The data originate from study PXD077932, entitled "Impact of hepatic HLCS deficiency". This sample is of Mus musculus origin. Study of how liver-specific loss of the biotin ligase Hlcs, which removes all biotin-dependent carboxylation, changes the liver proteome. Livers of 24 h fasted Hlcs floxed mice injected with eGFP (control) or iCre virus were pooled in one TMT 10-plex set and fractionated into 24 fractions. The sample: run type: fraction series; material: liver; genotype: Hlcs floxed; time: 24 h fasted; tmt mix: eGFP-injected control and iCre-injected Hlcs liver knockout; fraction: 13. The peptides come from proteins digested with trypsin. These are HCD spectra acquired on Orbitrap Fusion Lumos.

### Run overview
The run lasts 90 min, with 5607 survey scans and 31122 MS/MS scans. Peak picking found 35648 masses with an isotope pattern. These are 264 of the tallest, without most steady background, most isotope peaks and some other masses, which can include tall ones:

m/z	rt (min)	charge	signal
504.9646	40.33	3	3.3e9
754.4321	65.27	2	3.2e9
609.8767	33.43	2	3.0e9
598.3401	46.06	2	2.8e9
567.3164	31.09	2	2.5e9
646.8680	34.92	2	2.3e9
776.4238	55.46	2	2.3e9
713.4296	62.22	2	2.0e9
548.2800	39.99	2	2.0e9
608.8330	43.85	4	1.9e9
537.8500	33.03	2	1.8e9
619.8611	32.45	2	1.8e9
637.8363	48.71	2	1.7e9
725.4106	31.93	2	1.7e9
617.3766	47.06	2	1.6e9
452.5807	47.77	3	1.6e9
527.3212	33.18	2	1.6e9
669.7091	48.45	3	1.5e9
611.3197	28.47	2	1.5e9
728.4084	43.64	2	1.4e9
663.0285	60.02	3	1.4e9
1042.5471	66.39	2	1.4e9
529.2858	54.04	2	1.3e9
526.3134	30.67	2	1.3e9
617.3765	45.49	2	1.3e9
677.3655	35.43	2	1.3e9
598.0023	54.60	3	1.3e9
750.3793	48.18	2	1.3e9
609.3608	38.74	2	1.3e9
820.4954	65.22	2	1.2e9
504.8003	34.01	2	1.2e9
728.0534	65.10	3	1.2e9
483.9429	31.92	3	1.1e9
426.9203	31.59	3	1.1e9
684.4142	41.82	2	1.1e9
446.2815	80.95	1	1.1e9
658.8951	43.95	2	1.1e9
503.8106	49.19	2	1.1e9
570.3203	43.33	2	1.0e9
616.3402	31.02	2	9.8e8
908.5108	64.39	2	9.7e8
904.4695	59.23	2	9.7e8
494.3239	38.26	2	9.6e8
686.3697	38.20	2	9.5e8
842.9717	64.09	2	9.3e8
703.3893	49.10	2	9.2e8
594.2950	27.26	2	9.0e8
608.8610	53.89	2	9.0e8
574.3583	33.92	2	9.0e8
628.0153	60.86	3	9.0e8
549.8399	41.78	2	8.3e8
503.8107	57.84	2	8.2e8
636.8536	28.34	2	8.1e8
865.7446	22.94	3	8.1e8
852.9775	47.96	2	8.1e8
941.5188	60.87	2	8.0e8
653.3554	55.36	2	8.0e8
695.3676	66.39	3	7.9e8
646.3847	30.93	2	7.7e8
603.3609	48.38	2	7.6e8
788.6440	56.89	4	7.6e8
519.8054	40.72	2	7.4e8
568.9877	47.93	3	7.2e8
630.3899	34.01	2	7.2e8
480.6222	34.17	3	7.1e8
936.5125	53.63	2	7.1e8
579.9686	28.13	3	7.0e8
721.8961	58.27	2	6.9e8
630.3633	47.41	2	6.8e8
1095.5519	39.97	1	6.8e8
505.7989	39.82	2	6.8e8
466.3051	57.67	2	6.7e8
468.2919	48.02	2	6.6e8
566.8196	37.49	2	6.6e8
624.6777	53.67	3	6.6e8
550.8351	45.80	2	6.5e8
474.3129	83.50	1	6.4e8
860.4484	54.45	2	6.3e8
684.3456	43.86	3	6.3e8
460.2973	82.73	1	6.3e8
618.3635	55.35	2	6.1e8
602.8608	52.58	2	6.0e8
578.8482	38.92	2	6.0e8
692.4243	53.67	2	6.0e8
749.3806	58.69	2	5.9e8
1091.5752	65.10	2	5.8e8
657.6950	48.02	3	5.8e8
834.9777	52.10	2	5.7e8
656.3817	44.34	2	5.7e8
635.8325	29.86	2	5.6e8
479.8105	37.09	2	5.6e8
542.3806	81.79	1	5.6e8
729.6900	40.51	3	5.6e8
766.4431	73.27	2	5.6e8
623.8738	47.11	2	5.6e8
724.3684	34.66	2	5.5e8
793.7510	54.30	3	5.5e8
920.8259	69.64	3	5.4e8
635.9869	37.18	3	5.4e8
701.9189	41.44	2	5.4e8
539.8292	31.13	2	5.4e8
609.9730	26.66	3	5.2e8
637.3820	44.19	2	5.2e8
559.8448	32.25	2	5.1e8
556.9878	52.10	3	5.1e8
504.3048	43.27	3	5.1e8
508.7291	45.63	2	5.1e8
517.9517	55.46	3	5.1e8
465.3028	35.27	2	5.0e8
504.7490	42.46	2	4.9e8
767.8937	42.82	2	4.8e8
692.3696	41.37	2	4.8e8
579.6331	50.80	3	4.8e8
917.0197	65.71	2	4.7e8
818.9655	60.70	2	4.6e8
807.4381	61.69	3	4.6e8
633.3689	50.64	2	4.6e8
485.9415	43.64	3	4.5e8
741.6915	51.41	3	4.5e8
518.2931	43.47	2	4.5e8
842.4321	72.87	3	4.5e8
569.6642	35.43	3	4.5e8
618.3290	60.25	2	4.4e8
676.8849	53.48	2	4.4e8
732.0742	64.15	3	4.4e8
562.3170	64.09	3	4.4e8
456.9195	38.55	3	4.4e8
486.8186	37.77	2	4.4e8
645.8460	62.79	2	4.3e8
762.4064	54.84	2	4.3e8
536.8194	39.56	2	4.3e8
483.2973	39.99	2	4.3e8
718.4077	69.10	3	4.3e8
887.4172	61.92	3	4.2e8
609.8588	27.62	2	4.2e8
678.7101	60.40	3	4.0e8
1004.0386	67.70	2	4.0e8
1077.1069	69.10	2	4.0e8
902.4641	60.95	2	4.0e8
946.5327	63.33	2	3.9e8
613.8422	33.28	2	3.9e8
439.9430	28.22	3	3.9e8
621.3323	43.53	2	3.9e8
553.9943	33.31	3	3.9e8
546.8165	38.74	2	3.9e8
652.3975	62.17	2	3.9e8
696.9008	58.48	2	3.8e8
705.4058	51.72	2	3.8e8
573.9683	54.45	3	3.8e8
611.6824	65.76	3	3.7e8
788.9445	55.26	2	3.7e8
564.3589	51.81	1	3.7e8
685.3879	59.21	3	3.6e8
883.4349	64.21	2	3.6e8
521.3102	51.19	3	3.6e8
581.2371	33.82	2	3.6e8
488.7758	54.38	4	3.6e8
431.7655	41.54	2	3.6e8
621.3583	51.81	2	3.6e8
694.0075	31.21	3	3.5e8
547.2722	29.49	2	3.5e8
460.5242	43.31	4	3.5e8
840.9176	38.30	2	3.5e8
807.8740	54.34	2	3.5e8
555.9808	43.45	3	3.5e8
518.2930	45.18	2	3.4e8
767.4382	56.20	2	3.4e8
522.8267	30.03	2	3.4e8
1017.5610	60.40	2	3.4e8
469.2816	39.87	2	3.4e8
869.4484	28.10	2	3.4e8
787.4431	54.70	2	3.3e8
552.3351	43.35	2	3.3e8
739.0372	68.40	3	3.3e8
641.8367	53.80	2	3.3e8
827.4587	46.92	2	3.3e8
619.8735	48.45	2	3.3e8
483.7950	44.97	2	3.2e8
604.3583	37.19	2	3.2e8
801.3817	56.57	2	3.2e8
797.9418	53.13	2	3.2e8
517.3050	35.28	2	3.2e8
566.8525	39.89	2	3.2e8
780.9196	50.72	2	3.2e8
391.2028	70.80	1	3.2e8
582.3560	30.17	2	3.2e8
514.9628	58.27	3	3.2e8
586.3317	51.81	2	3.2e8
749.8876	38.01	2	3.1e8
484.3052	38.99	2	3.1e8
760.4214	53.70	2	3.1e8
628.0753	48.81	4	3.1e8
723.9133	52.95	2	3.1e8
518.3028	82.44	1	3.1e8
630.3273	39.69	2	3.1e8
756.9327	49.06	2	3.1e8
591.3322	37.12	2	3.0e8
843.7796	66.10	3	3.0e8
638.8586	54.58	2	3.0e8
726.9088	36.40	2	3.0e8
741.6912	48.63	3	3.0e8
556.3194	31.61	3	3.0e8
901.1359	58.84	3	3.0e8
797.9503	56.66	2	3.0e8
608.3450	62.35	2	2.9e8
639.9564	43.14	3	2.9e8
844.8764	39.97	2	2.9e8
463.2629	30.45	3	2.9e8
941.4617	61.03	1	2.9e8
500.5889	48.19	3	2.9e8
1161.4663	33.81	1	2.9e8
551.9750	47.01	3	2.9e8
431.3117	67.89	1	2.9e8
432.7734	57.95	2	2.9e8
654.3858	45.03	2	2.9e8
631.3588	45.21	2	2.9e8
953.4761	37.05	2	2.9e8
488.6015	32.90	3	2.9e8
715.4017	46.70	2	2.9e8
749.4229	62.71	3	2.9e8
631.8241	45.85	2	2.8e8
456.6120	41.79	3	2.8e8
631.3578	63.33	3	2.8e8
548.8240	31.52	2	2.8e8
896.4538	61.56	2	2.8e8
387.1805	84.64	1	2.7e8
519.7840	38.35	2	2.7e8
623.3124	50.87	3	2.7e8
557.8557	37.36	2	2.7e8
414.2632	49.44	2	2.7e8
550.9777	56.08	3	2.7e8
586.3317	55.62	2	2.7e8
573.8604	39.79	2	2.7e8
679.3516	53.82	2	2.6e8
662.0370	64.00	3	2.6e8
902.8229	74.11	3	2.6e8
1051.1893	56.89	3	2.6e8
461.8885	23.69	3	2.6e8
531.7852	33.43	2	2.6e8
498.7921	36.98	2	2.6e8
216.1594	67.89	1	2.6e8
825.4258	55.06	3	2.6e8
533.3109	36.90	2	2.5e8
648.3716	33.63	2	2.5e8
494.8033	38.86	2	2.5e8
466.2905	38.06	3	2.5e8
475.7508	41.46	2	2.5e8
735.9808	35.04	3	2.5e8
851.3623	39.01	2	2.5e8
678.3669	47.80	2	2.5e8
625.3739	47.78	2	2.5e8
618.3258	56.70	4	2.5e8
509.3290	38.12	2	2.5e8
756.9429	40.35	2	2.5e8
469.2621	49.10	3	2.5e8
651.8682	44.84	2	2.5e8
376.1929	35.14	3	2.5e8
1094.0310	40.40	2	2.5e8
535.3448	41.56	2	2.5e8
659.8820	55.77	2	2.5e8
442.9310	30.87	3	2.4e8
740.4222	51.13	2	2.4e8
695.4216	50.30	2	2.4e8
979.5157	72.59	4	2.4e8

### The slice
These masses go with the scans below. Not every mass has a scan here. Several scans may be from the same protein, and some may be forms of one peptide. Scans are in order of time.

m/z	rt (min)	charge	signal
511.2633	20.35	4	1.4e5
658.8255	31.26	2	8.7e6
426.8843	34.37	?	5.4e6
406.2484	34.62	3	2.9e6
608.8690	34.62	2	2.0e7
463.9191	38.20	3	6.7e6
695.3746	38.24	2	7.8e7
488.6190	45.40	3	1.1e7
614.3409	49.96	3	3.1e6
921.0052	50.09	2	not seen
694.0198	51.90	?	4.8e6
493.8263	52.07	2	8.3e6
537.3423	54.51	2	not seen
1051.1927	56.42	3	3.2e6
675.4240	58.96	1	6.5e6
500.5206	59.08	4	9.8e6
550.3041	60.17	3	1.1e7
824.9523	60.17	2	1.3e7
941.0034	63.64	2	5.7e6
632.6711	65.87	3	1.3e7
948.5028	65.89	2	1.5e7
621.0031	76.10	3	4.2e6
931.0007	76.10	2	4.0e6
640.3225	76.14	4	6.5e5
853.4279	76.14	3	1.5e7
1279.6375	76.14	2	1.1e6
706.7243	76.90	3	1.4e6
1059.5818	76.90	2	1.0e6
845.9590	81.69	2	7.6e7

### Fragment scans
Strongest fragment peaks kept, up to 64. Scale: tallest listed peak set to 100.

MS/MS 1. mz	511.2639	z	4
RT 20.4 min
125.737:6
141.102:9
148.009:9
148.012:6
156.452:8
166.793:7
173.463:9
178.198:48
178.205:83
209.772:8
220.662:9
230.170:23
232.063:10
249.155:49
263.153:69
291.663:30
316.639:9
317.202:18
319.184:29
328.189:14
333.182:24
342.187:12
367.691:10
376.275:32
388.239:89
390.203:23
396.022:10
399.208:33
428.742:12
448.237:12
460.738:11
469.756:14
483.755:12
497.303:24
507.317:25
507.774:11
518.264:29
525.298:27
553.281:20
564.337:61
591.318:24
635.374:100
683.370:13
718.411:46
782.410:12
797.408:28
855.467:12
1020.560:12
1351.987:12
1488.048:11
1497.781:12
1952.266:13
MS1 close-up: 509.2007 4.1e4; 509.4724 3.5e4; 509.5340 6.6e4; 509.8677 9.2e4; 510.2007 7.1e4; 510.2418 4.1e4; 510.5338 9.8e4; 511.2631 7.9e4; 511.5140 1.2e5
Peptide candidates:
- [TMT6plex]-SAHGTNPASAHM[Oxidation]AGMK[TMT6plex] - 0.99
From: Glycine dehydrogenase (decarboxylating), mitochondrial (Gldc, Q91W43)
What each peak is: 376.275 -> y1, 507.317 -> y2, 564.337 -> y3, 635.374 -> y4, 782.410 -> y5, 317.202 -> b1, 388.239 -> b2, 525.298 -> b3, 263.153 -> b3²⁺, 291.663 -> b4²⁺, 683.370 -> b5, 342.187 -> b5²⁺, 797.408 -> b6, 399.208 -> b6²⁺, 718.411 -> y5-CH4SO, 855.467 -> y6-CH4SO, 333.182 -> b5-H2O²⁺, 390.203 -> b6-H2O²⁺, 553.281 -> b10-H2O²⁺, 497.303 -> a3, 230.170 -> tag ion

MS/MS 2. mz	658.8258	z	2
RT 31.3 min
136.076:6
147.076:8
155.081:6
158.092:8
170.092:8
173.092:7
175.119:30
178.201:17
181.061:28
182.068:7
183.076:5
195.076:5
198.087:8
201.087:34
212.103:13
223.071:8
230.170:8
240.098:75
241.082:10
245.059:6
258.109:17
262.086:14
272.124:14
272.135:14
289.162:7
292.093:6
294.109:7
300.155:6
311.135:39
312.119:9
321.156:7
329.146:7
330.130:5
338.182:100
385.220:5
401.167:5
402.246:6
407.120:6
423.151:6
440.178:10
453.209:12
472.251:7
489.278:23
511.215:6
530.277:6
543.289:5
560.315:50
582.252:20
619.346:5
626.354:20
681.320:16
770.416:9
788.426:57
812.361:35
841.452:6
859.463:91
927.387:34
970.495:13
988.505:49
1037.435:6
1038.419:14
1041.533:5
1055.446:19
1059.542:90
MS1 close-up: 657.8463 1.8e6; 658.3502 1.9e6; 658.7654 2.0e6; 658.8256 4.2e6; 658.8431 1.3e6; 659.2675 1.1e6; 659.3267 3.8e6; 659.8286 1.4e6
Peptide candidates: no reliable match

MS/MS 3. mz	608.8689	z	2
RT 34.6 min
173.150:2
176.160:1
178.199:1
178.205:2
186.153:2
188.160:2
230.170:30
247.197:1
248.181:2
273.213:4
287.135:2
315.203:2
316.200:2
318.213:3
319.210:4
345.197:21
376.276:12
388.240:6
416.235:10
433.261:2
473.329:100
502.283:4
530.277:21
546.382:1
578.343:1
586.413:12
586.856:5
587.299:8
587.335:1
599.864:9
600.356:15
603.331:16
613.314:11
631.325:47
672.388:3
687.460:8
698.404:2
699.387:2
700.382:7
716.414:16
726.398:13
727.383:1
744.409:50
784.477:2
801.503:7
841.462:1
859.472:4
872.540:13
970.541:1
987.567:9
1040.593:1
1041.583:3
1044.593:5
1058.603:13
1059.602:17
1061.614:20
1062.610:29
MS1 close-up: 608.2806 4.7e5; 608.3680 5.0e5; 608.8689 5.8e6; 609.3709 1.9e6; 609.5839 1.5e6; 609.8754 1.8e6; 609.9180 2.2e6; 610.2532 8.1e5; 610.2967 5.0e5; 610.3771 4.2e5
Peptide candidates:
- [TMT6plex]-DANTLPK[TMT6plex] - 0.99
From: Arfaptin-1 (Arfip1, G5E8V9)
What each peak is: 376.276 -> y1, 473.329 -> y2, 586.413 -> y3, 687.460 -> y4, 801.503 -> y5, 872.540 -> y6, 345.197 -> b1, 416.235 -> b2, 530.277 -> b3, 631.325 -> b4, 744.409 -> b5, 841.462 -> b6, 784.477 -> y5-NH3, 613.314 -> b4-H2O, 726.398 -> b5-H2O, 727.383 -> b5-NH3, 388.240 -> a2, 502.283 -> a3, 603.331 -> a4, 716.414 -> a5, 599.864 -> precursor-H2O²⁺, 600.356 -> precursor-NH3²⁺, 287.135 -> int ANT, 230.170 -> tag ion

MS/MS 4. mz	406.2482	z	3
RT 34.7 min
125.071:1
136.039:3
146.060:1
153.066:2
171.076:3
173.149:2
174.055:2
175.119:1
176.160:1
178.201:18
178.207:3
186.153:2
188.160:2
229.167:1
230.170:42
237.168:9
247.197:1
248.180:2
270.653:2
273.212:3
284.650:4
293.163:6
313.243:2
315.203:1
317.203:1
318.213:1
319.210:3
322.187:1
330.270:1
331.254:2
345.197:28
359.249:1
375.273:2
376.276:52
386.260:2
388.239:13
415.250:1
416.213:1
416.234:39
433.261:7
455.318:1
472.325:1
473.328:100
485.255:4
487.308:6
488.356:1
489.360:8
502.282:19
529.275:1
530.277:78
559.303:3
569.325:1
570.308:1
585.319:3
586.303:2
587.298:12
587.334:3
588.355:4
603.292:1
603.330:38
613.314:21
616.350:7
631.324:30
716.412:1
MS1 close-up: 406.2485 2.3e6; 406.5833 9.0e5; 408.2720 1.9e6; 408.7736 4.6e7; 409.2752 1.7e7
Same neutral mass as scan 3, in a different charge state and at about the same time. Recurring here: scan 3's b1, b2, b3, b4, y1 and y2.
Peptide candidates:
- [TMT6plex]-DANTLPK[TMT6plex] - 0.95
From: Arfaptin-1 (Arfip1, G5E8V9)
What each peak is: 376.276 -> y1, 473.328 -> y2, 237.168 -> y2²⁺, 345.197 -> b1, 416.234 -> b2, 530.277 -> b3, 631.324 -> b4, 359.249 -> y1-NH3, 455.318 -> y2-H2O, 613.314 -> b4-H2O, 317.203 -> a1, 388.239 -> a2, 502.282 -> a3, 603.330 -> a4, 230.170 -> tag ion

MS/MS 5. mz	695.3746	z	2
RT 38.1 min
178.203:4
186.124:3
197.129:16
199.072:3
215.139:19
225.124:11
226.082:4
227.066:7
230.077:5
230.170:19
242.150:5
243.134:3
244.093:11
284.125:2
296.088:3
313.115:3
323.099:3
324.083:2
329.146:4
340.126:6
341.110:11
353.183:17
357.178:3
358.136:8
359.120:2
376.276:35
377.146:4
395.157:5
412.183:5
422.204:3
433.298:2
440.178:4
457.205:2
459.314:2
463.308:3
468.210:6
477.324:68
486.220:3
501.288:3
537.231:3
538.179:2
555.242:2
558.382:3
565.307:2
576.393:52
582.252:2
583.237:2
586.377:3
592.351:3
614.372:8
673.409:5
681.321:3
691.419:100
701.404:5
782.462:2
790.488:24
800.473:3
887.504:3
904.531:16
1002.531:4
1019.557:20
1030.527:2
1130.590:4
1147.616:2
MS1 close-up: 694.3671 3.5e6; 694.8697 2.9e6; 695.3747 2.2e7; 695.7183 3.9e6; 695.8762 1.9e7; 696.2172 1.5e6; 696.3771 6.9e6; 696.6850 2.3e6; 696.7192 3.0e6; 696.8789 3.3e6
Peptide candidates:
- ELQDNVDVTK[TMT6plex] - 0.99
From: Solute carrier organic anion transporter family member 1A1 (Slco1a1, Q9QXZ6)
What each peak is: 376.276 -> y1, 477.324 -> y2, 576.393 -> y3, 691.419 -> y4, 790.488 -> y5, 904.531 -> y6, 1019.557 -> y7, 1147.616 -> y8, 243.134 -> b2, 486.220 -> b4, 459.314 -> y2-H2O, 558.382 -> y3-H2O, 673.409 -> y4-H2O, 887.504 -> y6-NH3, 1002.531 -> y7-NH3, 1130.590 -> y8-NH3, 565.307 -> y8-H2O²⁺, 225.124 -> b2-H2O, 353.183 -> b3-H2O, 468.210 -> b4-H2O, 582.252 -> b5-H2O, 583.237 -> b5-NH3, 681.321 -> b6-H2O, 215.139 -> a2, 230.077 -> int DN, 242.150 -> int LQ, 244.093 -> int QD, 329.146 -> int DNV, 357.178 -> int LQD, 358.136 -> int QDN, 457.205 -> int QDNV, 230.170 -> tag ion

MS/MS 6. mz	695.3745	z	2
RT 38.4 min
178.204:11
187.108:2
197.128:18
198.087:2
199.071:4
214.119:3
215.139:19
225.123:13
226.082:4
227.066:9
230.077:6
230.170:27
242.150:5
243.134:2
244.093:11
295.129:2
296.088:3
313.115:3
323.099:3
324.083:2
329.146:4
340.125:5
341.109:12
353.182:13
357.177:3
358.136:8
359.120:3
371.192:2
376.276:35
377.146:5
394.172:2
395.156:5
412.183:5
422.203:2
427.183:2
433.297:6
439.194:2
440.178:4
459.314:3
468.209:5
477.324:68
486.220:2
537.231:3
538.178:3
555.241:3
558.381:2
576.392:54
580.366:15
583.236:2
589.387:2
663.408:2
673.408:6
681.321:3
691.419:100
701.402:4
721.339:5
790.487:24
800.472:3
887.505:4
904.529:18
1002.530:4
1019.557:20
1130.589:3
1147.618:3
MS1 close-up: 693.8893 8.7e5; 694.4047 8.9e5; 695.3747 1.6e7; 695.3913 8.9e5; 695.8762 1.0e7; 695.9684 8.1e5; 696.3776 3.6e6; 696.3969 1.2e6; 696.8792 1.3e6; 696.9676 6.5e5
The same precursor as scan 5 and at about the same time. The peaks in common include that scan's y1, y2, y3, y4, y5, y6, y7 and y8.
Peptide candidates:
- ELQDNVDVTK[TMT6plex] - 0.99
From: Solute carrier organic anion transporter family member 1A1 (Slco1a1, Q9QXZ6)
What each peak is: 376.276 -> y1, 477.324 -> y2, 576.392 -> y3, 691.419 -> y4, 790.487 -> y5, 904.529 -> y6, 1019.557 -> y7, 1147.618 -> y8, 243.134 -> b2, 371.192 -> b3, 486.220 -> b4, 459.314 -> y2-H2O, 558.381 -> y3-H2O, 673.408 -> y4-H2O, 887.505 -> y6-NH3, 1002.530 -> y7-NH3, 1130.589 -> y8-NH3, 225.123 -> b2-H2O, 353.182 -> b3-H2O, 468.209 -> b4-H2O, 583.236 -> b5-NH3, 681.321 -> b6-H2O, 215.139 -> a2, 214.119 -> int NV, 230.077 -> int DN, 242.150 -> int LQ, 244.093 -> int QD, 329.146 -> int DNV, 357.177 -> int LQD, 358.136 -> int QDN, 230.170 -> tag ion

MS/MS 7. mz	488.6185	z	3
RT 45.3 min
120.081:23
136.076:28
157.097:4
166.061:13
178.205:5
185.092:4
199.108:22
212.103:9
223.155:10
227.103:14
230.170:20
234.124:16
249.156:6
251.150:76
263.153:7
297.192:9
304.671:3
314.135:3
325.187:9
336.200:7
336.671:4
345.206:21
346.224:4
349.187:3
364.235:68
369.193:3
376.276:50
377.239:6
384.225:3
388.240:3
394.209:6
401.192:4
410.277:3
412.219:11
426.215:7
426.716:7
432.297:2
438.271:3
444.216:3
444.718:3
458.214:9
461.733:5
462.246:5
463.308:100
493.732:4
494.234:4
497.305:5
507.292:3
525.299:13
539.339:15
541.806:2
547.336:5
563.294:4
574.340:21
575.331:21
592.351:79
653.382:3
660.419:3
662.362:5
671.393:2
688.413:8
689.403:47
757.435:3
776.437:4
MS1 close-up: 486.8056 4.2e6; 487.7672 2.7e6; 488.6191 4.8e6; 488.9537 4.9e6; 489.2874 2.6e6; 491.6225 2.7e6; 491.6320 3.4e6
Peptide candidates:
- IHIPGGLSPESK[TMT6plex] - 0.99
From: Selenocysteine-specific elongation factor (Eefsec, Q9JHW4)
What each peak is: 376.276 -> y1, 463.308 -> y2, 592.351 -> y3, 689.403 -> y4, 345.206 -> y4²⁺, 776.437 -> y5, 251.150 -> b2, 364.235 -> b3, 575.331 -> b6, 688.413 -> b7, 574.340 -> y3-H2O, 671.393 -> y4-H2O, 336.200 -> y4-H2O²⁺, 541.806 -> y9-H2O²⁺, 346.224 -> b3-H2O, 757.435 -> b8-H2O, 223.155 -> a2, 547.336 -> a6, 660.419 -> a7, 157.097 -> int SP-CO, 185.092 -> int SP, 199.108 -> int PE-CO, 212.103 -> int PGG, 227.103 -> int PE, 314.135 -> int SPE, 325.187 -> int IPGG, 412.219 -> int PGGLS, 230.170 -> tag ion

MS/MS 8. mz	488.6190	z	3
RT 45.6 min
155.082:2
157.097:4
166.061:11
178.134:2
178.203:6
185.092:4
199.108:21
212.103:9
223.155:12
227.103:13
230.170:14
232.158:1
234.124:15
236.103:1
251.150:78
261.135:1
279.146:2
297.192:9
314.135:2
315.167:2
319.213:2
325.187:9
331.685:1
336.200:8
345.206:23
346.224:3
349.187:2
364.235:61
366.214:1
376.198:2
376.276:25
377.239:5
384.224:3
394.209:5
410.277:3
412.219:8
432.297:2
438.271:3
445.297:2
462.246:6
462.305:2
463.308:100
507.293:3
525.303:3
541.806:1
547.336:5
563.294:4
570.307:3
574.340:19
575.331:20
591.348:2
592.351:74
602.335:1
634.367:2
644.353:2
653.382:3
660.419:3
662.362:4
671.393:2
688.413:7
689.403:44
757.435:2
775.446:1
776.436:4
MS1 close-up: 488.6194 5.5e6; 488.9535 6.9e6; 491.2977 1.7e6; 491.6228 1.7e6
The same precursor as scan 7 and at about the same time. The peaks in common include that scan's b6, b7, y1, y2, y3, y4, y4²⁺ and y5.
Peptide candidates:
- IHIPGGLSPESK[TMT6plex] - 0.99
From: Selenocysteine-specific elongation factor (Eefsec, Q9JHW4)
What each peak is: 376.276 -> y1, 463.308 -> y2, 232.158 -> y2²⁺, 592.351 -> y3, 689.403 -> y4, 345.206 -> y4²⁺, 776.436 -> y5, 251.150 -> b2, 364.235 -> b3, 575.331 -> b6, 688.413 -> b7, 775.446 -> b8, 445.297 -> y2-H2O, 574.340 -> y3-H2O, 671.393 -> y4-H2O, 336.200 -> y4-H2O²⁺, 541.806 -> y9-H2O²⁺, 346.224 -> b3-H2O, 757.435 -> b8-H2O, 223.155 -> a2, 547.336 -> a6, 660.419 -> a7, 155.082 -> int PG, 157.097 -> int SP-CO, 185.092 -> int SP, 199.108 -> int PE-CO, 212.103 -> int PGG, 227.103 -> int PE, 314.135 -> int SPE, 315.167 -> int GGLS, 325.187 -> int IPGG, 412.219 -> int PGGLS, 230.170 -> tag ion

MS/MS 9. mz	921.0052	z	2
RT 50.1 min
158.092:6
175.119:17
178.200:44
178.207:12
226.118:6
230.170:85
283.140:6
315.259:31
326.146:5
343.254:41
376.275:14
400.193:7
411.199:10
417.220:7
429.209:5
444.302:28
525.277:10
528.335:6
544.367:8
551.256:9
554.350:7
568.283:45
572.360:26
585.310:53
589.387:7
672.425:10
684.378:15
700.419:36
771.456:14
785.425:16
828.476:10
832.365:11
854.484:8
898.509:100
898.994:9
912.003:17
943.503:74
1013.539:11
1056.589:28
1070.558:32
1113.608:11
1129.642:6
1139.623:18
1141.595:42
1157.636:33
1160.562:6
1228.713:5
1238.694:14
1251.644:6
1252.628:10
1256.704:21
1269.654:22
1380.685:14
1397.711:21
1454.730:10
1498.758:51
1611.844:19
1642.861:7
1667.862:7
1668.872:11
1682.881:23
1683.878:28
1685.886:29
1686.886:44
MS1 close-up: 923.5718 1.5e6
Peptide candidates:
- [TMT6plex]-LTQQAGDLTVPAGGQR - 0.99
From: Arfaptin-1 (Arfip1, G5E8V9)
What each peak is: 175.119 -> y1, 417.220 -> y4, 585.310 -> y6, 684.378 -> y7, 785.425 -> y8, 898.509 -> y9, 1013.539 -> y10, 1070.558 -> y11, 1141.595 -> y12, 1269.654 -> y13, 1397.711 -> y14, 1498.758 -> y15, 343.254 -> b1, 444.302 -> b2, 572.360 -> b3, 700.419 -> b4, 771.456 -> b5, 828.476 -> b6, 943.503 -> b7, 1056.589 -> b8, 1157.636 -> b9, 1256.704 -> b10, 158.092 -> y1-NH3, 400.193 -> y4-NH3, 568.283 -> y6-NH3, 1251.644 -> y13-H2O, 1252.628 -> y13-NH3, 1380.685 -> y14-NH3, 554.350 -> b3-H2O, 1139.623 -> b9-H2O, 1238.694 -> b10-H2O, 315.259 -> a1, 544.367 -> a3, 672.425 -> a4, 1129.642 -> a9, 1228.713 -> a10, 912.003 -> precursor-H2O²⁺, 226.118 -> int PAG, 283.140 -> int PAGG, 411.199 -> int PAGGQ, 429.209 -> int TQQA, 230.170 -> tag ion

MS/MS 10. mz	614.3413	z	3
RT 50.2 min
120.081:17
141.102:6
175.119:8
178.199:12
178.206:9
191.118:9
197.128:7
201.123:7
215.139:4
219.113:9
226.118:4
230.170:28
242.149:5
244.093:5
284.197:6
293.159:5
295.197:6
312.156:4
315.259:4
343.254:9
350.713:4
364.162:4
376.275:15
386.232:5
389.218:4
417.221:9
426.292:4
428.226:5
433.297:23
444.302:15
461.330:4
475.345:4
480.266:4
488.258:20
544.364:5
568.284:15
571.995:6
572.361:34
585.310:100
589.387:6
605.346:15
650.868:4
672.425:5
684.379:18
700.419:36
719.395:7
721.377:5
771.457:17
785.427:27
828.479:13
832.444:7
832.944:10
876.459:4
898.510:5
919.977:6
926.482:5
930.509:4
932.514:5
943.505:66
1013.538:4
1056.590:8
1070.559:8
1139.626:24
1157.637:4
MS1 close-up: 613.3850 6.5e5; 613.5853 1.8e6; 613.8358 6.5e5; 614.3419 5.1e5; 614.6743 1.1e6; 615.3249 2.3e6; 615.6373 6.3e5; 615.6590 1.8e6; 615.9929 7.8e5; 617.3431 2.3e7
The same neutral mass as scan 9, at another charge and at about the same time. Shared peaks include scan 9's y1, y4, y6, y7, y8, y9, y10 and y11.
Peptide candidates:
- [TMT6plex]-LTQQAGDLTVPAGGQR - 0.99
From: Arfaptin-1 (Arfip1, G5E8V9)
What each peak is: 175.119 -> y1, 417.221 -> y4, 488.258 -> y5, 585.310 -> y6, 293.159 -> y6²⁺, 684.379 -> y7, 785.427 -> y8, 898.510 -> y9, 1013.538 -> y10, 1070.559 -> y11, 343.254 -> b1, 444.302 -> b2, 572.361 -> b3, 700.419 -> b4, 771.457 -> b5, 828.479 -> b6, 943.505 -> b7, 1056.590 -> b8, 1157.637 -> b9, 568.284 -> y6-NH3, 426.292 -> b2-H2O, 926.482 -> b7-NH3, 1139.626 -> b9-H2O, 315.259 -> a1, 544.364 -> a3, 672.425 -> a4, 197.128 -> int VP, 201.123 -> int TV, 215.139 -> int LT, 226.118 -> int PAG, 244.093 -> int AGD, 230.170 -> tag ion

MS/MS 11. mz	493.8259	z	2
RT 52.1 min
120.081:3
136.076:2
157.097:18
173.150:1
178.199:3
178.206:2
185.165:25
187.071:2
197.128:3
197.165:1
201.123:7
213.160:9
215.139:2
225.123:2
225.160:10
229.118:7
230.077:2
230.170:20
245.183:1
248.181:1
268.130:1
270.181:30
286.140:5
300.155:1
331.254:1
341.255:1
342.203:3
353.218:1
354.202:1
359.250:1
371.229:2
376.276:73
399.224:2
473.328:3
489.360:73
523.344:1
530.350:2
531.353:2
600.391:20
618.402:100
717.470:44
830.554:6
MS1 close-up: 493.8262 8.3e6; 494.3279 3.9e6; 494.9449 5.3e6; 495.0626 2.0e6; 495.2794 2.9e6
Peptide candidates:
- GVLVELK[TMT6plex] - 0.98
From: Glycine dehydrogenase (decarboxylating), mitochondrial (Gldc, Q91W43)
What each peak is: 376.276 -> y1, 489.360 -> y2, 618.402 -> y3, 717.470 -> y4, 830.554 -> y5, 157.097 -> b2, 270.181 -> b3, 359.250 -> y1-NH3, 600.391 -> y3-H2O, 185.165 -> int VL-CO, 201.123 -> int VE-CO, 213.160 -> int VL, 229.118 -> int VE, 342.203 -> int LVE, 230.170 -> tag ion

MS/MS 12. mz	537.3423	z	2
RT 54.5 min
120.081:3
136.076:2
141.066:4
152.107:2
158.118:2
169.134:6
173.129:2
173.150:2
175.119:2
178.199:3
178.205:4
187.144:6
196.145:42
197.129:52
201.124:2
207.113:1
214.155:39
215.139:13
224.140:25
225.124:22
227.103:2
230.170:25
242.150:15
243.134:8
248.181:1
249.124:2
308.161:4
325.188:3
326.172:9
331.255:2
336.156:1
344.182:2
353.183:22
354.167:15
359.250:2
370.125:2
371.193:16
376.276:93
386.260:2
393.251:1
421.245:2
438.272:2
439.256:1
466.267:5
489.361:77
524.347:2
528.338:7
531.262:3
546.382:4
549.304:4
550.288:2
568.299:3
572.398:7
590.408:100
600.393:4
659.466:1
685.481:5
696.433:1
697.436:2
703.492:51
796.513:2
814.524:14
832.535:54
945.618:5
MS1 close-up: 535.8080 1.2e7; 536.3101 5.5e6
Peptide candidates:
- QLELTLK[TMT6plex] - 0.99
From: Arfaptin-1 (Arfip1, G5E8V9)
What each peak is: 376.276 -> y1, 489.361 -> y2, 590.408 -> y3, 703.492 -> y4, 832.535 -> y5, 945.618 -> y6, 242.150 -> b2, 371.193 -> b3, 359.250 -> y1-NH3, 572.398 -> y3-H2O, 685.481 -> y4-H2O, 814.524 -> y5-H2O, 224.140 -> b2-H2O, 225.124 -> b2-NH3, 353.183 -> b3-H2O, 354.167 -> b3-NH3, 466.267 -> b4-H2O, 568.299 -> b5-NH3, 214.155 -> a2, 528.338 -> precursor-H2O²⁺, 187.144 -> int LT-CO, 197.129 -> int LT-H2O, 215.139 -> int LT, 243.134 -> int LE, 326.172 -> int ELT-H2O, 344.182 -> int ELT, 230.170 -> tag ion

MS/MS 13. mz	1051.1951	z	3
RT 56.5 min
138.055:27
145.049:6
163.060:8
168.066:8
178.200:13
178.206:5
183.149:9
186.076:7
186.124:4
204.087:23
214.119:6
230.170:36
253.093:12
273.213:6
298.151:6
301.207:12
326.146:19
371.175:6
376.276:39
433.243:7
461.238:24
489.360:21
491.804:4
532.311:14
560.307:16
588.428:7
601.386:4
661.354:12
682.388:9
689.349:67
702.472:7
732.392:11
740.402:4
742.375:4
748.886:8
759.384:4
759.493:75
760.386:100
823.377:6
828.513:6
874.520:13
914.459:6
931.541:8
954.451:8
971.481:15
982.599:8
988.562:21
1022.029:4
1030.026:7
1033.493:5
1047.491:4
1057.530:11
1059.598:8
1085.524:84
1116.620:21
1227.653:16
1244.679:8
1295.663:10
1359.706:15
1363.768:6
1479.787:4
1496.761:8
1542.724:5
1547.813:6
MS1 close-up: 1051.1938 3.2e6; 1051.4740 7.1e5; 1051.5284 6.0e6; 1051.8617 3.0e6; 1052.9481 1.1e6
Peptide candidates:
- [TMT6plex]-AC[Carbamidomethyl]VEAPGGNPIC[Carbamidomethyl]SLHDQGAGGN[Deamidated]GNVLK[TMT6plex] - 0.99
From: Phosphoribosylformylglycinamidine synthase (Pfas, Q5SUR0)
What each peak is: 376.276 -> y1, 489.360 -> y2, 588.428 -> y3, 702.472 -> y4, 759.493 -> y5, 874.520 -> y6, 931.541 -> y7, 988.562 -> y8, 1059.598 -> y9, 1116.620 -> y10, 1244.679 -> y11, 1359.706 -> y12, 1496.761 -> y13, 748.886 -> y13²⁺, 301.207 -> b1, 461.238 -> b2, 560.307 -> b3, 689.349 -> b4, 760.386 -> b5, 914.459 -> b7, 971.481 -> b8, 1085.524 -> b9, 1295.663 -> b11, 1542.724 -> b13, 954.451 -> b16²⁺, 1227.653 -> y11-NH3, 742.375 -> b5-H2O, 273.213 -> a1, 433.243 -> a2, 532.311 -> a3, 661.354 -> a4, 732.392 -> a5, 1057.530 -> a9, 186.124 -> int NV-CO, 214.119 -> int NV, 253.093 -> int HD, 326.146 -> int PGGN, 371.175 -> int PIC[Carbamidomethyl], 230.170 -> tag ion

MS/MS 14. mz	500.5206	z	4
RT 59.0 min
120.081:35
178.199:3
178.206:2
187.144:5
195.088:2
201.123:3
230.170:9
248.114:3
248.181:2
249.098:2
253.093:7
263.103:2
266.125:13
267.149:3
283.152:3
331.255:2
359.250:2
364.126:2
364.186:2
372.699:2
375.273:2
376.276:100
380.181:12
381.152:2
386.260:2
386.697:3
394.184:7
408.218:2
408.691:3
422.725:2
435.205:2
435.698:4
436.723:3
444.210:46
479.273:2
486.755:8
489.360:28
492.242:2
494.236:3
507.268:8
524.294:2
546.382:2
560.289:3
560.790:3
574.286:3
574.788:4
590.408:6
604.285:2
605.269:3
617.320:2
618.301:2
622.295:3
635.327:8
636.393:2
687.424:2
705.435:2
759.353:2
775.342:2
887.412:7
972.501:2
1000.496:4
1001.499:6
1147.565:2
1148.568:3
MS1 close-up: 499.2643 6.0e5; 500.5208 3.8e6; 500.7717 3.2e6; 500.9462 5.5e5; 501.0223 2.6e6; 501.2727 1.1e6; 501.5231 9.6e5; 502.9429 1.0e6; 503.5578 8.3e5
Peptide candidates:
- AGHQLQHDLFFDTLK[TMT6plex] - 0.99
From: Glycine dehydrogenase (decarboxylating), mitochondrial (Gldc, Q91W43)
What each peak is: 376.276 -> y1, 489.360 -> y2, 590.408 -> y3, 705.435 -> y4, 266.125 -> b3, 394.184 -> b4, 507.268 -> b5, 635.327 -> b6, 386.697 -> b7²⁺, 887.412 -> b8, 444.210 -> b8²⁺, 1000.496 -> b9, 1147.565 -> b10, 574.286 -> b10²⁺, 359.250 -> y1-NH3, 687.424 -> y4-H2O, 248.114 -> b3-H2O, 617.320 -> b6-H2O, 618.301 -> b6-NH3, 435.205 -> b8-H2O²⁺, 435.698 -> b8-NH3²⁺, 492.242 -> b9-NH3²⁺, 479.273 -> a5, 972.501 -> a9, 195.088 -> int GH, 253.093 -> int HD, 263.103 -> int FD, 381.152 -> int QHD, 494.236 -> int LQHD, 120.081 -> F immonium, 230.170 -> tag ion, 574.788 -> b10²⁺ isotope

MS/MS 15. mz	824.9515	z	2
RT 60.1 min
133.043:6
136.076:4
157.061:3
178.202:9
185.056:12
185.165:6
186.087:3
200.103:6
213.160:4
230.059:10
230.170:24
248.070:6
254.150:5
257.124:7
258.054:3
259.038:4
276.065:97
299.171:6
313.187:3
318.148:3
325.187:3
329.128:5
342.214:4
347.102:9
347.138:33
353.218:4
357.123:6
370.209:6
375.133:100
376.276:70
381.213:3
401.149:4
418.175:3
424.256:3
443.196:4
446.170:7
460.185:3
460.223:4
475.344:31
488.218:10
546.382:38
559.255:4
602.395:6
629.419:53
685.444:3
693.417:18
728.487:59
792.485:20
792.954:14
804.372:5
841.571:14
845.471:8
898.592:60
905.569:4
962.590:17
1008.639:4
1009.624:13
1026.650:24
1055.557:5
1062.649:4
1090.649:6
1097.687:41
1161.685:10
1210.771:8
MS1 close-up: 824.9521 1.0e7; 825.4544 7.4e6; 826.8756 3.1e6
Peptide candidates:
- C[Carbamidomethyl]DVIAQGIVM[Oxidation]AVK[TMT6plex] - 0.99
From: Succinate--CoA ligase [ADP-forming] subunit beta, mitochondrial (Sucla2, Q9Z2I9)
What each peak is: 376.276 -> y1, 475.344 -> y2, 546.382 -> y3, 693.417 -> y4, 792.485 -> y5, 905.569 -> y6, 962.590 -> y7, 1090.649 -> y8, 1161.685 -> y9, 276.065 -> b2, 375.133 -> b3, 488.218 -> b4, 559.255 -> b5, 629.419 -> y4-CH4SO, 728.487 -> y5-CH4SO, 841.571 -> y6-CH4SO, 898.592 -> y7-CH4SO, 1026.650 -> y8-CH4SO, 1097.687 -> y9-CH4SO, 1210.771 -> y10-CH4SO, 258.054 -> b2-H2O, 357.123 -> b3-H2O, 133.043 -> a1, 248.070 -> a2, 347.138 -> a3, 460.223 -> a4, 792.954 -> precursor-CH4SO²⁺, 185.165 -> int VI-CO, 186.087 -> int QG, 200.103 -> int AQ, 213.160 -> int VI, 257.124 -> int AQG, 299.171 -> int QGI, 313.187 -> int IAQ, 318.148 -> int VM[Oxidation]A, 370.209 -> int IAQG, 230.170 -> tag ion

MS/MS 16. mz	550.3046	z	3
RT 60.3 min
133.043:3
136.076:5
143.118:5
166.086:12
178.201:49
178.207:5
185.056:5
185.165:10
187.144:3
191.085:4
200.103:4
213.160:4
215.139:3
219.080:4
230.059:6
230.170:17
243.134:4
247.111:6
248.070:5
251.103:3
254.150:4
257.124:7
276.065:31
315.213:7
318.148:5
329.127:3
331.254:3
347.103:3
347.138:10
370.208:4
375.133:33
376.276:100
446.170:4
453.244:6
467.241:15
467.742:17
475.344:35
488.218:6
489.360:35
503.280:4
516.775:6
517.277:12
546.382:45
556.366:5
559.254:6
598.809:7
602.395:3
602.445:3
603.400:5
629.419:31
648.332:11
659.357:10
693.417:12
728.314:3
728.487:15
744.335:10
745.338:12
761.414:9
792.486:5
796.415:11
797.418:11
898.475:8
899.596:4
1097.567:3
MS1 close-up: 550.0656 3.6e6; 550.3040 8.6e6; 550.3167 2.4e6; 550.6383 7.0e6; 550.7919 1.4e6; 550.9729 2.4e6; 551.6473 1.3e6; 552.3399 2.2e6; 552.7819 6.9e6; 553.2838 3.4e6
Same neutral mass as scan 15, in a different charge state and at about the same time. Shared peaks include that scan's b3, b4, b5, y1, y2, y3, y4 and y5.
Peptide candidates:
- C[Carbamidomethyl]DVIAQGIVM[Oxidation]AVK[TMT6plex] - 0.99
From: Succinate--CoA ligase [ADP-forming] subunit beta, mitochondrial (Sucla2, Q9Z2I9)
What each peak is: 376.276 -> y1, 475.344 -> y2, 546.382 -> y3, 693.417 -> y4, 792.486 -> y5, 276.065 -> b2, 375.133 -> b3, 488.218 -> b4, 559.254 -> b5, 744.335 -> b7, 629.419 -> y4-CH4SO, 728.487 -> y5-CH4SO, 133.043 -> a1, 248.070 -> a2, 347.138 -> a3, 185.165 -> int VI-CO, 191.085 -> int M[Oxidation]A-CO, 200.103 -> int AQ, 213.160 -> int VI, 219.080 -> int M[Oxidation]A, 247.111 -> int VM[Oxidation], 257.124 -> int AQG, 318.148 -> int VM[Oxidation]A, 370.208 -> int IAQG, 230.170 -> tag ion

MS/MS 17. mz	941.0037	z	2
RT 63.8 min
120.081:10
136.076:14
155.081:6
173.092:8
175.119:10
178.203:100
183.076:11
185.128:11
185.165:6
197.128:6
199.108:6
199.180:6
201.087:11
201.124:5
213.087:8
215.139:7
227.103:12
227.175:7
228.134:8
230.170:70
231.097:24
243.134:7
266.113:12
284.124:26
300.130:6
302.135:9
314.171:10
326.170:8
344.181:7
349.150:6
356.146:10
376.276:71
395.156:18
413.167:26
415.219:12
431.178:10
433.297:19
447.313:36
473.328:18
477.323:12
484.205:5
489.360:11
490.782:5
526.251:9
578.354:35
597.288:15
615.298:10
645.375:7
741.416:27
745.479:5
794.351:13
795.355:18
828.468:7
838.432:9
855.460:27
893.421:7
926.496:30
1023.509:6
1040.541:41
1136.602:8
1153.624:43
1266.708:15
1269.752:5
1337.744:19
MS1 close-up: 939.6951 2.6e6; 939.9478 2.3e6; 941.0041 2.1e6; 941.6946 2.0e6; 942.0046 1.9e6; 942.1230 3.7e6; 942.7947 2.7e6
Peptide candidates:
- EATEIAILNANYMAK[TMT6plex] - 0.99
From: Glycine dehydrogenase (decarboxylating), mitochondrial (Gldc, Q91W43)
What each peak is: 376.276 -> y1, 447.313 -> y2, 578.354 -> y3, 741.416 -> y4, 855.460 -> y5, 926.496 -> y6, 1040.541 -> y7, 1153.624 -> y8, 1266.708 -> y9, 1337.744 -> y10, 201.087 -> b2, 302.135 -> b3, 431.178 -> b4, 615.298 -> b6, 838.432 -> y5-NH3, 1023.509 -> y7-NH3, 1136.602 -> y8-NH3, 183.076 -> b2-H2O, 284.124 -> b3-H2O, 413.167 -> b4-H2O, 526.251 -> b5-H2O, 597.288 -> b6-H2O, 173.092 -> a2, 185.128 -> int IA, 199.180 -> int IL-CO, 213.087 -> int TE-H2O, 215.139 -> int EI-CO, 227.175 -> int IL, 228.134 -> int LN, 231.097 -> int TE, 243.134 -> int EI, 300.130 -> int NAN, 314.171 -> int EIA, 326.170 -> int TEI-H2O, 344.181 -> int TEI, 349.150 -> int ANY, 415.219 -> int ATEI, 136.076 -> Y immonium, 230.170 -> tag ion

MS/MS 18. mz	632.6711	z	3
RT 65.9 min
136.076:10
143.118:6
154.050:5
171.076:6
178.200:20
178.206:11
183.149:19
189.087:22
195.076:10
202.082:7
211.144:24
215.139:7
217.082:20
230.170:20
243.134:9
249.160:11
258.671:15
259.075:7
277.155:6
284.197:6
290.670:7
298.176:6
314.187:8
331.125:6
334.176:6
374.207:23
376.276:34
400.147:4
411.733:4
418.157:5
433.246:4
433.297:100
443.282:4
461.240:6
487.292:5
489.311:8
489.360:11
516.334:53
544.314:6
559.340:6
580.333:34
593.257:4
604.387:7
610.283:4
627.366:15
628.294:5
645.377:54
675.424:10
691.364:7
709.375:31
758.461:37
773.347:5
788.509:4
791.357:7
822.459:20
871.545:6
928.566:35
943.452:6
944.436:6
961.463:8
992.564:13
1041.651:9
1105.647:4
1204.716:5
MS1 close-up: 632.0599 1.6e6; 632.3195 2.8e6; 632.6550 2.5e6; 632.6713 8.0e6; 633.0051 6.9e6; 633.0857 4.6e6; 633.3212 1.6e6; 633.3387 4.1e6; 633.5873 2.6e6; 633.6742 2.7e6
Peptide candidates:
- SENSPLYIGILEM[Oxidation]GK[TMT6plex] - 0.99
From: Solute carrier organic anion transporter family member 1A1 (Slco1a1, Q9QXZ6)
What each peak is: 376.276 -> y1, 433.297 -> y2, 580.333 -> y3, 290.670 -> y3²⁺, 709.375 -> y4, 822.459 -> y5, 411.733 -> y5²⁺, 992.564 -> y7, 1105.647 -> y8, 217.082 -> b2, 331.125 -> b3, 418.157 -> b4, 628.294 -> b6, 791.357 -> b7, 961.463 -> b9, 516.334 -> y3-CH4SO, 258.671 -> y3-CH4SO²⁺, 645.377 -> y4-CH4SO, 691.364 -> y4-H2O, 758.461 -> y5-CH4SO, 871.545 -> y6-CH4SO, 928.566 -> y7-CH4SO, 1041.651 -> y8-CH4SO, 1204.716 -> y9-CH4SO, 400.147 -> b4-H2O, 610.283 -> b6-H2O, 773.347 -> b7-H2O, 943.452 -> b9-H2O, 944.436 -> b9-NH3, 189.087 -> a2, 183.149 -> int PL-CO, 202.082 -> int NS, 211.144 -> int PL, 215.139 -> int LE-CO, 243.134 -> int LE, 249.160 -> int LY-CO, 277.155 -> int LY, 284.197 -> int IGI, 298.176 -> int SPL, 334.176 -> int YIG, 374.207 -> int PLY, 461.240 -> int SPLY, 487.292 -> int PLYI, 544.314 -> int PLYIG, 136.076 -> Y immonium, 230.170 -> tag ion

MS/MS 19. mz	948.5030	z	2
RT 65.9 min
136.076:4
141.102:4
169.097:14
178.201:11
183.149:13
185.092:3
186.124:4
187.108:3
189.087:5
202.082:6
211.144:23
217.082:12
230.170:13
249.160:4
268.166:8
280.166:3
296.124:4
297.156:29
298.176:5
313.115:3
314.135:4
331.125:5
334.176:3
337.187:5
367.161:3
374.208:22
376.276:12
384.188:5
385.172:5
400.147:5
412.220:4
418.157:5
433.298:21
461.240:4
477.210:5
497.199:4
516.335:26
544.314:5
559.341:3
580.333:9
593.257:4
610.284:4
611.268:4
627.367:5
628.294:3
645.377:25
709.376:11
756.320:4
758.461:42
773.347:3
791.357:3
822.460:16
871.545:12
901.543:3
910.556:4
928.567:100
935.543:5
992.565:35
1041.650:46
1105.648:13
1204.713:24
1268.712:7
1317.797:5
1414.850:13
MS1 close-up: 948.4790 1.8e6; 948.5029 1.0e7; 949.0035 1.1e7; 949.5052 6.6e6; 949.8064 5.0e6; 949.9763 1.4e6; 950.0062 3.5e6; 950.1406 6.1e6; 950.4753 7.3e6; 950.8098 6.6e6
The same neutral mass as scan 18, at another charge and at about the same time. The peaks in common include that scan's b7, y1, y2, y3, y4, y5, y7 and y8.
Peptide candidates:
- SENSPLYIGILEM[Oxidation]GK[TMT6plex] - 0.99
From: Solute carrier organic anion transporter family member 1A1 (Slco1a1, Q9QXZ6)
What each peak is: 376.276 -> y1, 433.298 -> y2, 580.333 -> y3, 709.376 -> y4, 822.460 -> y5, 935.543 -> y6, 992.565 -> y7, 1105.648 -> y8, 1268.712 -> y9, 217.082 -> b2, 331.125 -> b3, 418.157 -> b4, 628.294 -> b6, 791.357 -> b7, 516.335 -> y3-CH4SO, 645.377 -> y4-CH4SO, 758.461 -> y5-CH4SO, 871.545 -> y6-CH4SO, 928.567 -> y7-CH4SO, 1041.650 -> y8-CH4SO, 1204.713 -> y9-CH4SO, 1317.797 -> y10-CH4SO, 1414.850 -> y11-CH4SO, 313.115 -> b3-H2O, 400.147 -> b4-H2O, 497.199 -> b5-H2O, 610.284 -> b6-H2O, 611.268 -> b6-NH3, 773.347 -> b7-H2O, 189.087 -> a2, 280.166 -> int SPL-H2O, 298.176 -> int SPL, 334.176 -> int YIG, 374.208 -> int PLY, 412.220 -> int NSPL, 461.240 -> int SPLY, 544.314 -> int PLYIG, 136.076 -> Y immonium, 230.170 -> tag ion

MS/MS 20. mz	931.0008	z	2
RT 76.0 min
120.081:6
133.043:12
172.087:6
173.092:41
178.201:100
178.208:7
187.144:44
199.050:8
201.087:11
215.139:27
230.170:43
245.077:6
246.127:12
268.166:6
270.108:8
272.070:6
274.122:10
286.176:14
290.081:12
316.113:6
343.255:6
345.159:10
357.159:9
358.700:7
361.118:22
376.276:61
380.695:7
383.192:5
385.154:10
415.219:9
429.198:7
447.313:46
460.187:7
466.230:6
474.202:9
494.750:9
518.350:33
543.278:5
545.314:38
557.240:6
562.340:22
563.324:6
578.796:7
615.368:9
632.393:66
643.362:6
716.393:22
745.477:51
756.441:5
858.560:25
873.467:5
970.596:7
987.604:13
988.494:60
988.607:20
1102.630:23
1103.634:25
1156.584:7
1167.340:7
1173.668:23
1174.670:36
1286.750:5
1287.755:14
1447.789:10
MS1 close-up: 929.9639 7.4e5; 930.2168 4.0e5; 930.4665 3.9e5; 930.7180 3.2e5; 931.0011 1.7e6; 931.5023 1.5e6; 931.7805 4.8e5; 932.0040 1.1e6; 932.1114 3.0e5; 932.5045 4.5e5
Peptide candidates:
- TIAEC[Carbamidomethyl]LADELINAAK[TMT6plex] - 0.99
From: Small ribosomal subunit protein uS7 (Rps5, P97461)
What each peak is: 376.276 -> y1, 447.313 -> y2, 518.350 -> y3, 632.393 -> y4, 745.477 -> y5, 858.560 -> y6, 987.604 -> y7, 1102.630 -> y8, 1173.668 -> y9, 1286.750 -> y10, 215.139 -> b2, 286.176 -> b3, 415.219 -> b4, 615.368 -> y4-NH3, 268.166 -> b3-H2O, 557.240 -> b5-H2O, 187.144 -> a2, 173.092 -> int AE-CO, 201.087 -> int AE, 245.077 -> int DE, 246.127 -> int C[Carbamidomethyl]L-CO, 272.070 -> int EC[Carbamidomethyl]-H2O, 274.122 -> int C[Carbamidomethyl]L, 290.081 -> int EC[Carbamidomethyl], 316.113 -> int ADE, 345.159 -> int C[Carbamidomethyl]LA, 361.118 -> int AEC[Carbamidomethyl], 429.198 -> int LADE, 460.187 -> int C[Carbamidomethyl]LAD, 474.202 -> int IAEC[Carbamidomethyl], 133.043 -> C(cam) immonium, 230.170 -> tag ion, 1103.634 -> y8 isotope

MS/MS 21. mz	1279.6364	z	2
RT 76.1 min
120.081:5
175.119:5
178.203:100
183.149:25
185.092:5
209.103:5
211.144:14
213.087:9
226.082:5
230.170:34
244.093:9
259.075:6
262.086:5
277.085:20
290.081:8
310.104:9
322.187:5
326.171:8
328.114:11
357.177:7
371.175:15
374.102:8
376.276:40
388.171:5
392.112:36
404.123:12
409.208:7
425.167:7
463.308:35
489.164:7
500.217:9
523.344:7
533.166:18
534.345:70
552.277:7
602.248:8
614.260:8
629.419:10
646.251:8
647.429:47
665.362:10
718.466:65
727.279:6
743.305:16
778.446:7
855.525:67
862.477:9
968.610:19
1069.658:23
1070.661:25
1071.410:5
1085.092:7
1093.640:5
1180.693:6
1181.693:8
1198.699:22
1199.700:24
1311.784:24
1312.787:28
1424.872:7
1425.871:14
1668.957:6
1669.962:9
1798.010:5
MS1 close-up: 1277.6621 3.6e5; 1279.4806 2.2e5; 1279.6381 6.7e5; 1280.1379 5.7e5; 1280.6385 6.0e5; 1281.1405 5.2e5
Peptide candidates:
- M[Oxidation]EDPIC[Carbamidomethyl]ENEILETLHAIASK[TMT6plex] - 0.99
From: Glycine dehydrogenase (decarboxylating), mitochondrial (Gldc, Q91W43)
What each peak is: 376.276 -> y1, 463.308 -> y2, 534.345 -> y3, 647.429 -> y4, 718.466 -> y5, 855.525 -> y6, 968.610 -> y7, 1069.658 -> y8, 1198.699 -> y9, 1311.784 -> y10, 1424.872 -> y11, 277.085 -> b2, 392.112 -> b3, 489.164 -> b4, 602.248 -> b5, 629.419 -> y4-H2O, 1180.693 -> y9-H2O, 213.087 -> b2-CH4SO, 259.075 -> b2-H2O, 328.114 -> b3-CH4SO, 374.102 -> b3-H2O, 425.167 -> b4-CH4SO, 183.149 -> int PI-CO, 209.103 -> int HA, 211.144 -> int PI, 226.082 -> int EN-H2O, 244.093 -> int EN, 262.086 -> int C[Carbamidomethyl]E-CO, 290.081 -> int C[Carbamidomethyl]E, 322.187 -> int LHA, 326.171 -> int DPI, 357.177 -> int NEI, 371.175 -> int PIC[Carbamidomethyl], 404.123 -> int C[Carbamidomethyl]EN, 500.217 -> int PIC[Carbamidomethyl]E, 533.166 -> int C[Carbamidomethyl]ENE, 614.260 -> int PIC[Carbamidomethyl]EN, 743.305 -> int PIC[Carbamidomethyl]ENE, 230.170 -> tag ion, 1070.661 -> y8 isotope, 1181.693 -> y9-H2O isotope, 1199.700 -> y9 isotope, 1312.787 -> y10 isotope

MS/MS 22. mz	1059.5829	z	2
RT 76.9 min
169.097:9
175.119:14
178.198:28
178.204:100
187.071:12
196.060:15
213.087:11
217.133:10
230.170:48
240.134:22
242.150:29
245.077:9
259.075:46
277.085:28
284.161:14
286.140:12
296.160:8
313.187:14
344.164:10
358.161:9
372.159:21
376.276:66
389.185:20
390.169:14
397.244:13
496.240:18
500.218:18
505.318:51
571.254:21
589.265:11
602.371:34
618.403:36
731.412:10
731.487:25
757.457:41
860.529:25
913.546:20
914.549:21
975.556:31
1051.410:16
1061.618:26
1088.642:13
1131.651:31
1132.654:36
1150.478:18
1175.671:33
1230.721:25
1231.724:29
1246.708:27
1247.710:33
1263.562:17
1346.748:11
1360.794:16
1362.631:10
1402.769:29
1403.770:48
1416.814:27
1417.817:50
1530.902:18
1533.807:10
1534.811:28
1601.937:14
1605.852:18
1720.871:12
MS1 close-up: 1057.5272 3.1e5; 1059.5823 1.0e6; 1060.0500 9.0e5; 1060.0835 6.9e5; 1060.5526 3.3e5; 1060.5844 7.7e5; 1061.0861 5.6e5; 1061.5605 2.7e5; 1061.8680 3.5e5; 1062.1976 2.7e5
Peptide candidates:
- EM[Oxidation]LQALGLASIDELIEK[TMT6plex] - 0.99
From: Glycine dehydrogenase (decarboxylating), mitochondrial (Gldc, Q91W43)
What each peak is: 376.276 -> y1, 505.318 -> y2, 618.403 -> y3, 731.487 -> y4, 860.529 -> y5, 975.556 -> y6, 1088.642 -> y7, 1175.671 -> y8, 1246.708 -> y9, 1416.814 -> y11, 277.085 -> b2, 390.169 -> b3, 589.265 -> b5, 213.087 -> b2-CH4SO, 259.075 -> b2-H2O, 372.159 -> b3-H2O, 500.218 -> b4-H2O, 571.254 -> b5-H2O, 242.150 -> int ALG, 313.187 -> int LQA, 358.161 -> int IDE, 389.185 -> int M[Oxidation]LQ, 230.170 -> tag ion, 1247.710 -> y9 isotope

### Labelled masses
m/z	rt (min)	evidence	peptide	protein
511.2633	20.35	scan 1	[TMT6plex]-SAHGTNPASAHM[Oxidation]AGMK[TMT6plex]	Gldc
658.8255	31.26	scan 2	unassigned	-
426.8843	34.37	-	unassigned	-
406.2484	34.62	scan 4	[TMT6plex]-DANTLPK[TMT6plex]	Arfip1
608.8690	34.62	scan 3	[TMT6plex]-DANTLPK[TMT6plex]	Arfip1
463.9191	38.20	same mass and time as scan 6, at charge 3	ELQDNVDVTK[TMT6plex]	Slco1a1
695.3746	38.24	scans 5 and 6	ELQDNVDVTK[TMT6plex]	Slco1a1
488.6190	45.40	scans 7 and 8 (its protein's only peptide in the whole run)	IHIPGGLSPESK[TMT6plex]	Eefsec (rests on one peptide)
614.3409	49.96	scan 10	[TMT6plex]-LTQQAGDLTVPAGGQR	Arfip1
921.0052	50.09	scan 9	[TMT6plex]-LTQQAGDLTVPAGGQR	Arfip1
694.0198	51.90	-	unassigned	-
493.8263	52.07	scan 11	GVLVELK[TMT6plex]	Gldc
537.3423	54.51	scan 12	QLELTLK[TMT6plex]	Arfip1
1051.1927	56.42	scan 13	[TMT6plex]-AC[Carbamidomethyl]VEAPGGNPIC[Carbamidomethyl]SLHDQGAGGN[Deamidated]GNVLK[TMT6plex]	Pfas
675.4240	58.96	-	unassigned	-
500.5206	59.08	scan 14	AGHQLQHDLFFDTLK[TMT6plex]	Gldc
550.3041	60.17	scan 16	C[Carbamidomethyl]DVIAQGIVM[Oxidation]AVK[TMT6plex]	Sucla2
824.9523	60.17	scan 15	C[Carbamidomethyl]DVIAQGIVM[Oxidation]AVK[TMT6plex]	Sucla2
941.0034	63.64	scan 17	EATEIAILNANYMAK[TMT6plex]	Gldc
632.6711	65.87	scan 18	SENSPLYIGILEM[Oxidation]GK[TMT6plex]	Slco1a1
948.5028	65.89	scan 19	SENSPLYIGILEM[Oxidation]GK[TMT6plex]	Slco1a1
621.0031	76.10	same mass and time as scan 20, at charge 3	TIAEC[Carbamidomethyl]LADELINAAK[TMT6plex]	Rps5
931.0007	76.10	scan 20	TIAEC[Carbamidomethyl]LADELINAAK[TMT6plex]	Rps5
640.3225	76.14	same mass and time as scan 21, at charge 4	M[Oxidation]EDPIC[Carbamidomethyl]ENEILETLHAIASK[TMT6plex]	Gldc
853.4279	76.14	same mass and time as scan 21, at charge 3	M[Oxidation]EDPIC[Carbamidomethyl]ENEILETLHAIASK[TMT6plex]	Gldc
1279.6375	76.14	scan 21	M[Oxidation]EDPIC[Carbamidomethyl]ENEILETLHAIASK[TMT6plex]	Gldc
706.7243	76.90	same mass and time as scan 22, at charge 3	EM[Oxidation]LQALGLASIDELIEK[TMT6plex]	Gldc
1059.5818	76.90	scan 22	EM[Oxidation]LQALGLASIDELIEK[TMT6plex]	Gldc
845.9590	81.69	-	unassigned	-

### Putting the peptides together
- Scans 1, 11, 14, 17, 21 and 22: 6 peptides of Glycine dehydrogenase (decarboxylating), mitochondrial (Gldc, Q91W43). These scans cover residues 82-98, 112-131, 246-252, 430-444, 654-669 and 833-847 of its 1025 residues.
- Scans 3, 4, 9, 10 and 12: 3 peptides of Arfaptin-1 (Arfip1, G5E8V9). These scans cover residues 88-103, 283-289 and 347-353 of its 373 residues.
- Scans 5, 6, 18 and 19: 2 peptides of Solute carrier organic anion transporter family member 1A1 (Slco1a1, Q9QXZ6). These scans cover residues 189-203 and 274-283 of its 670 residues.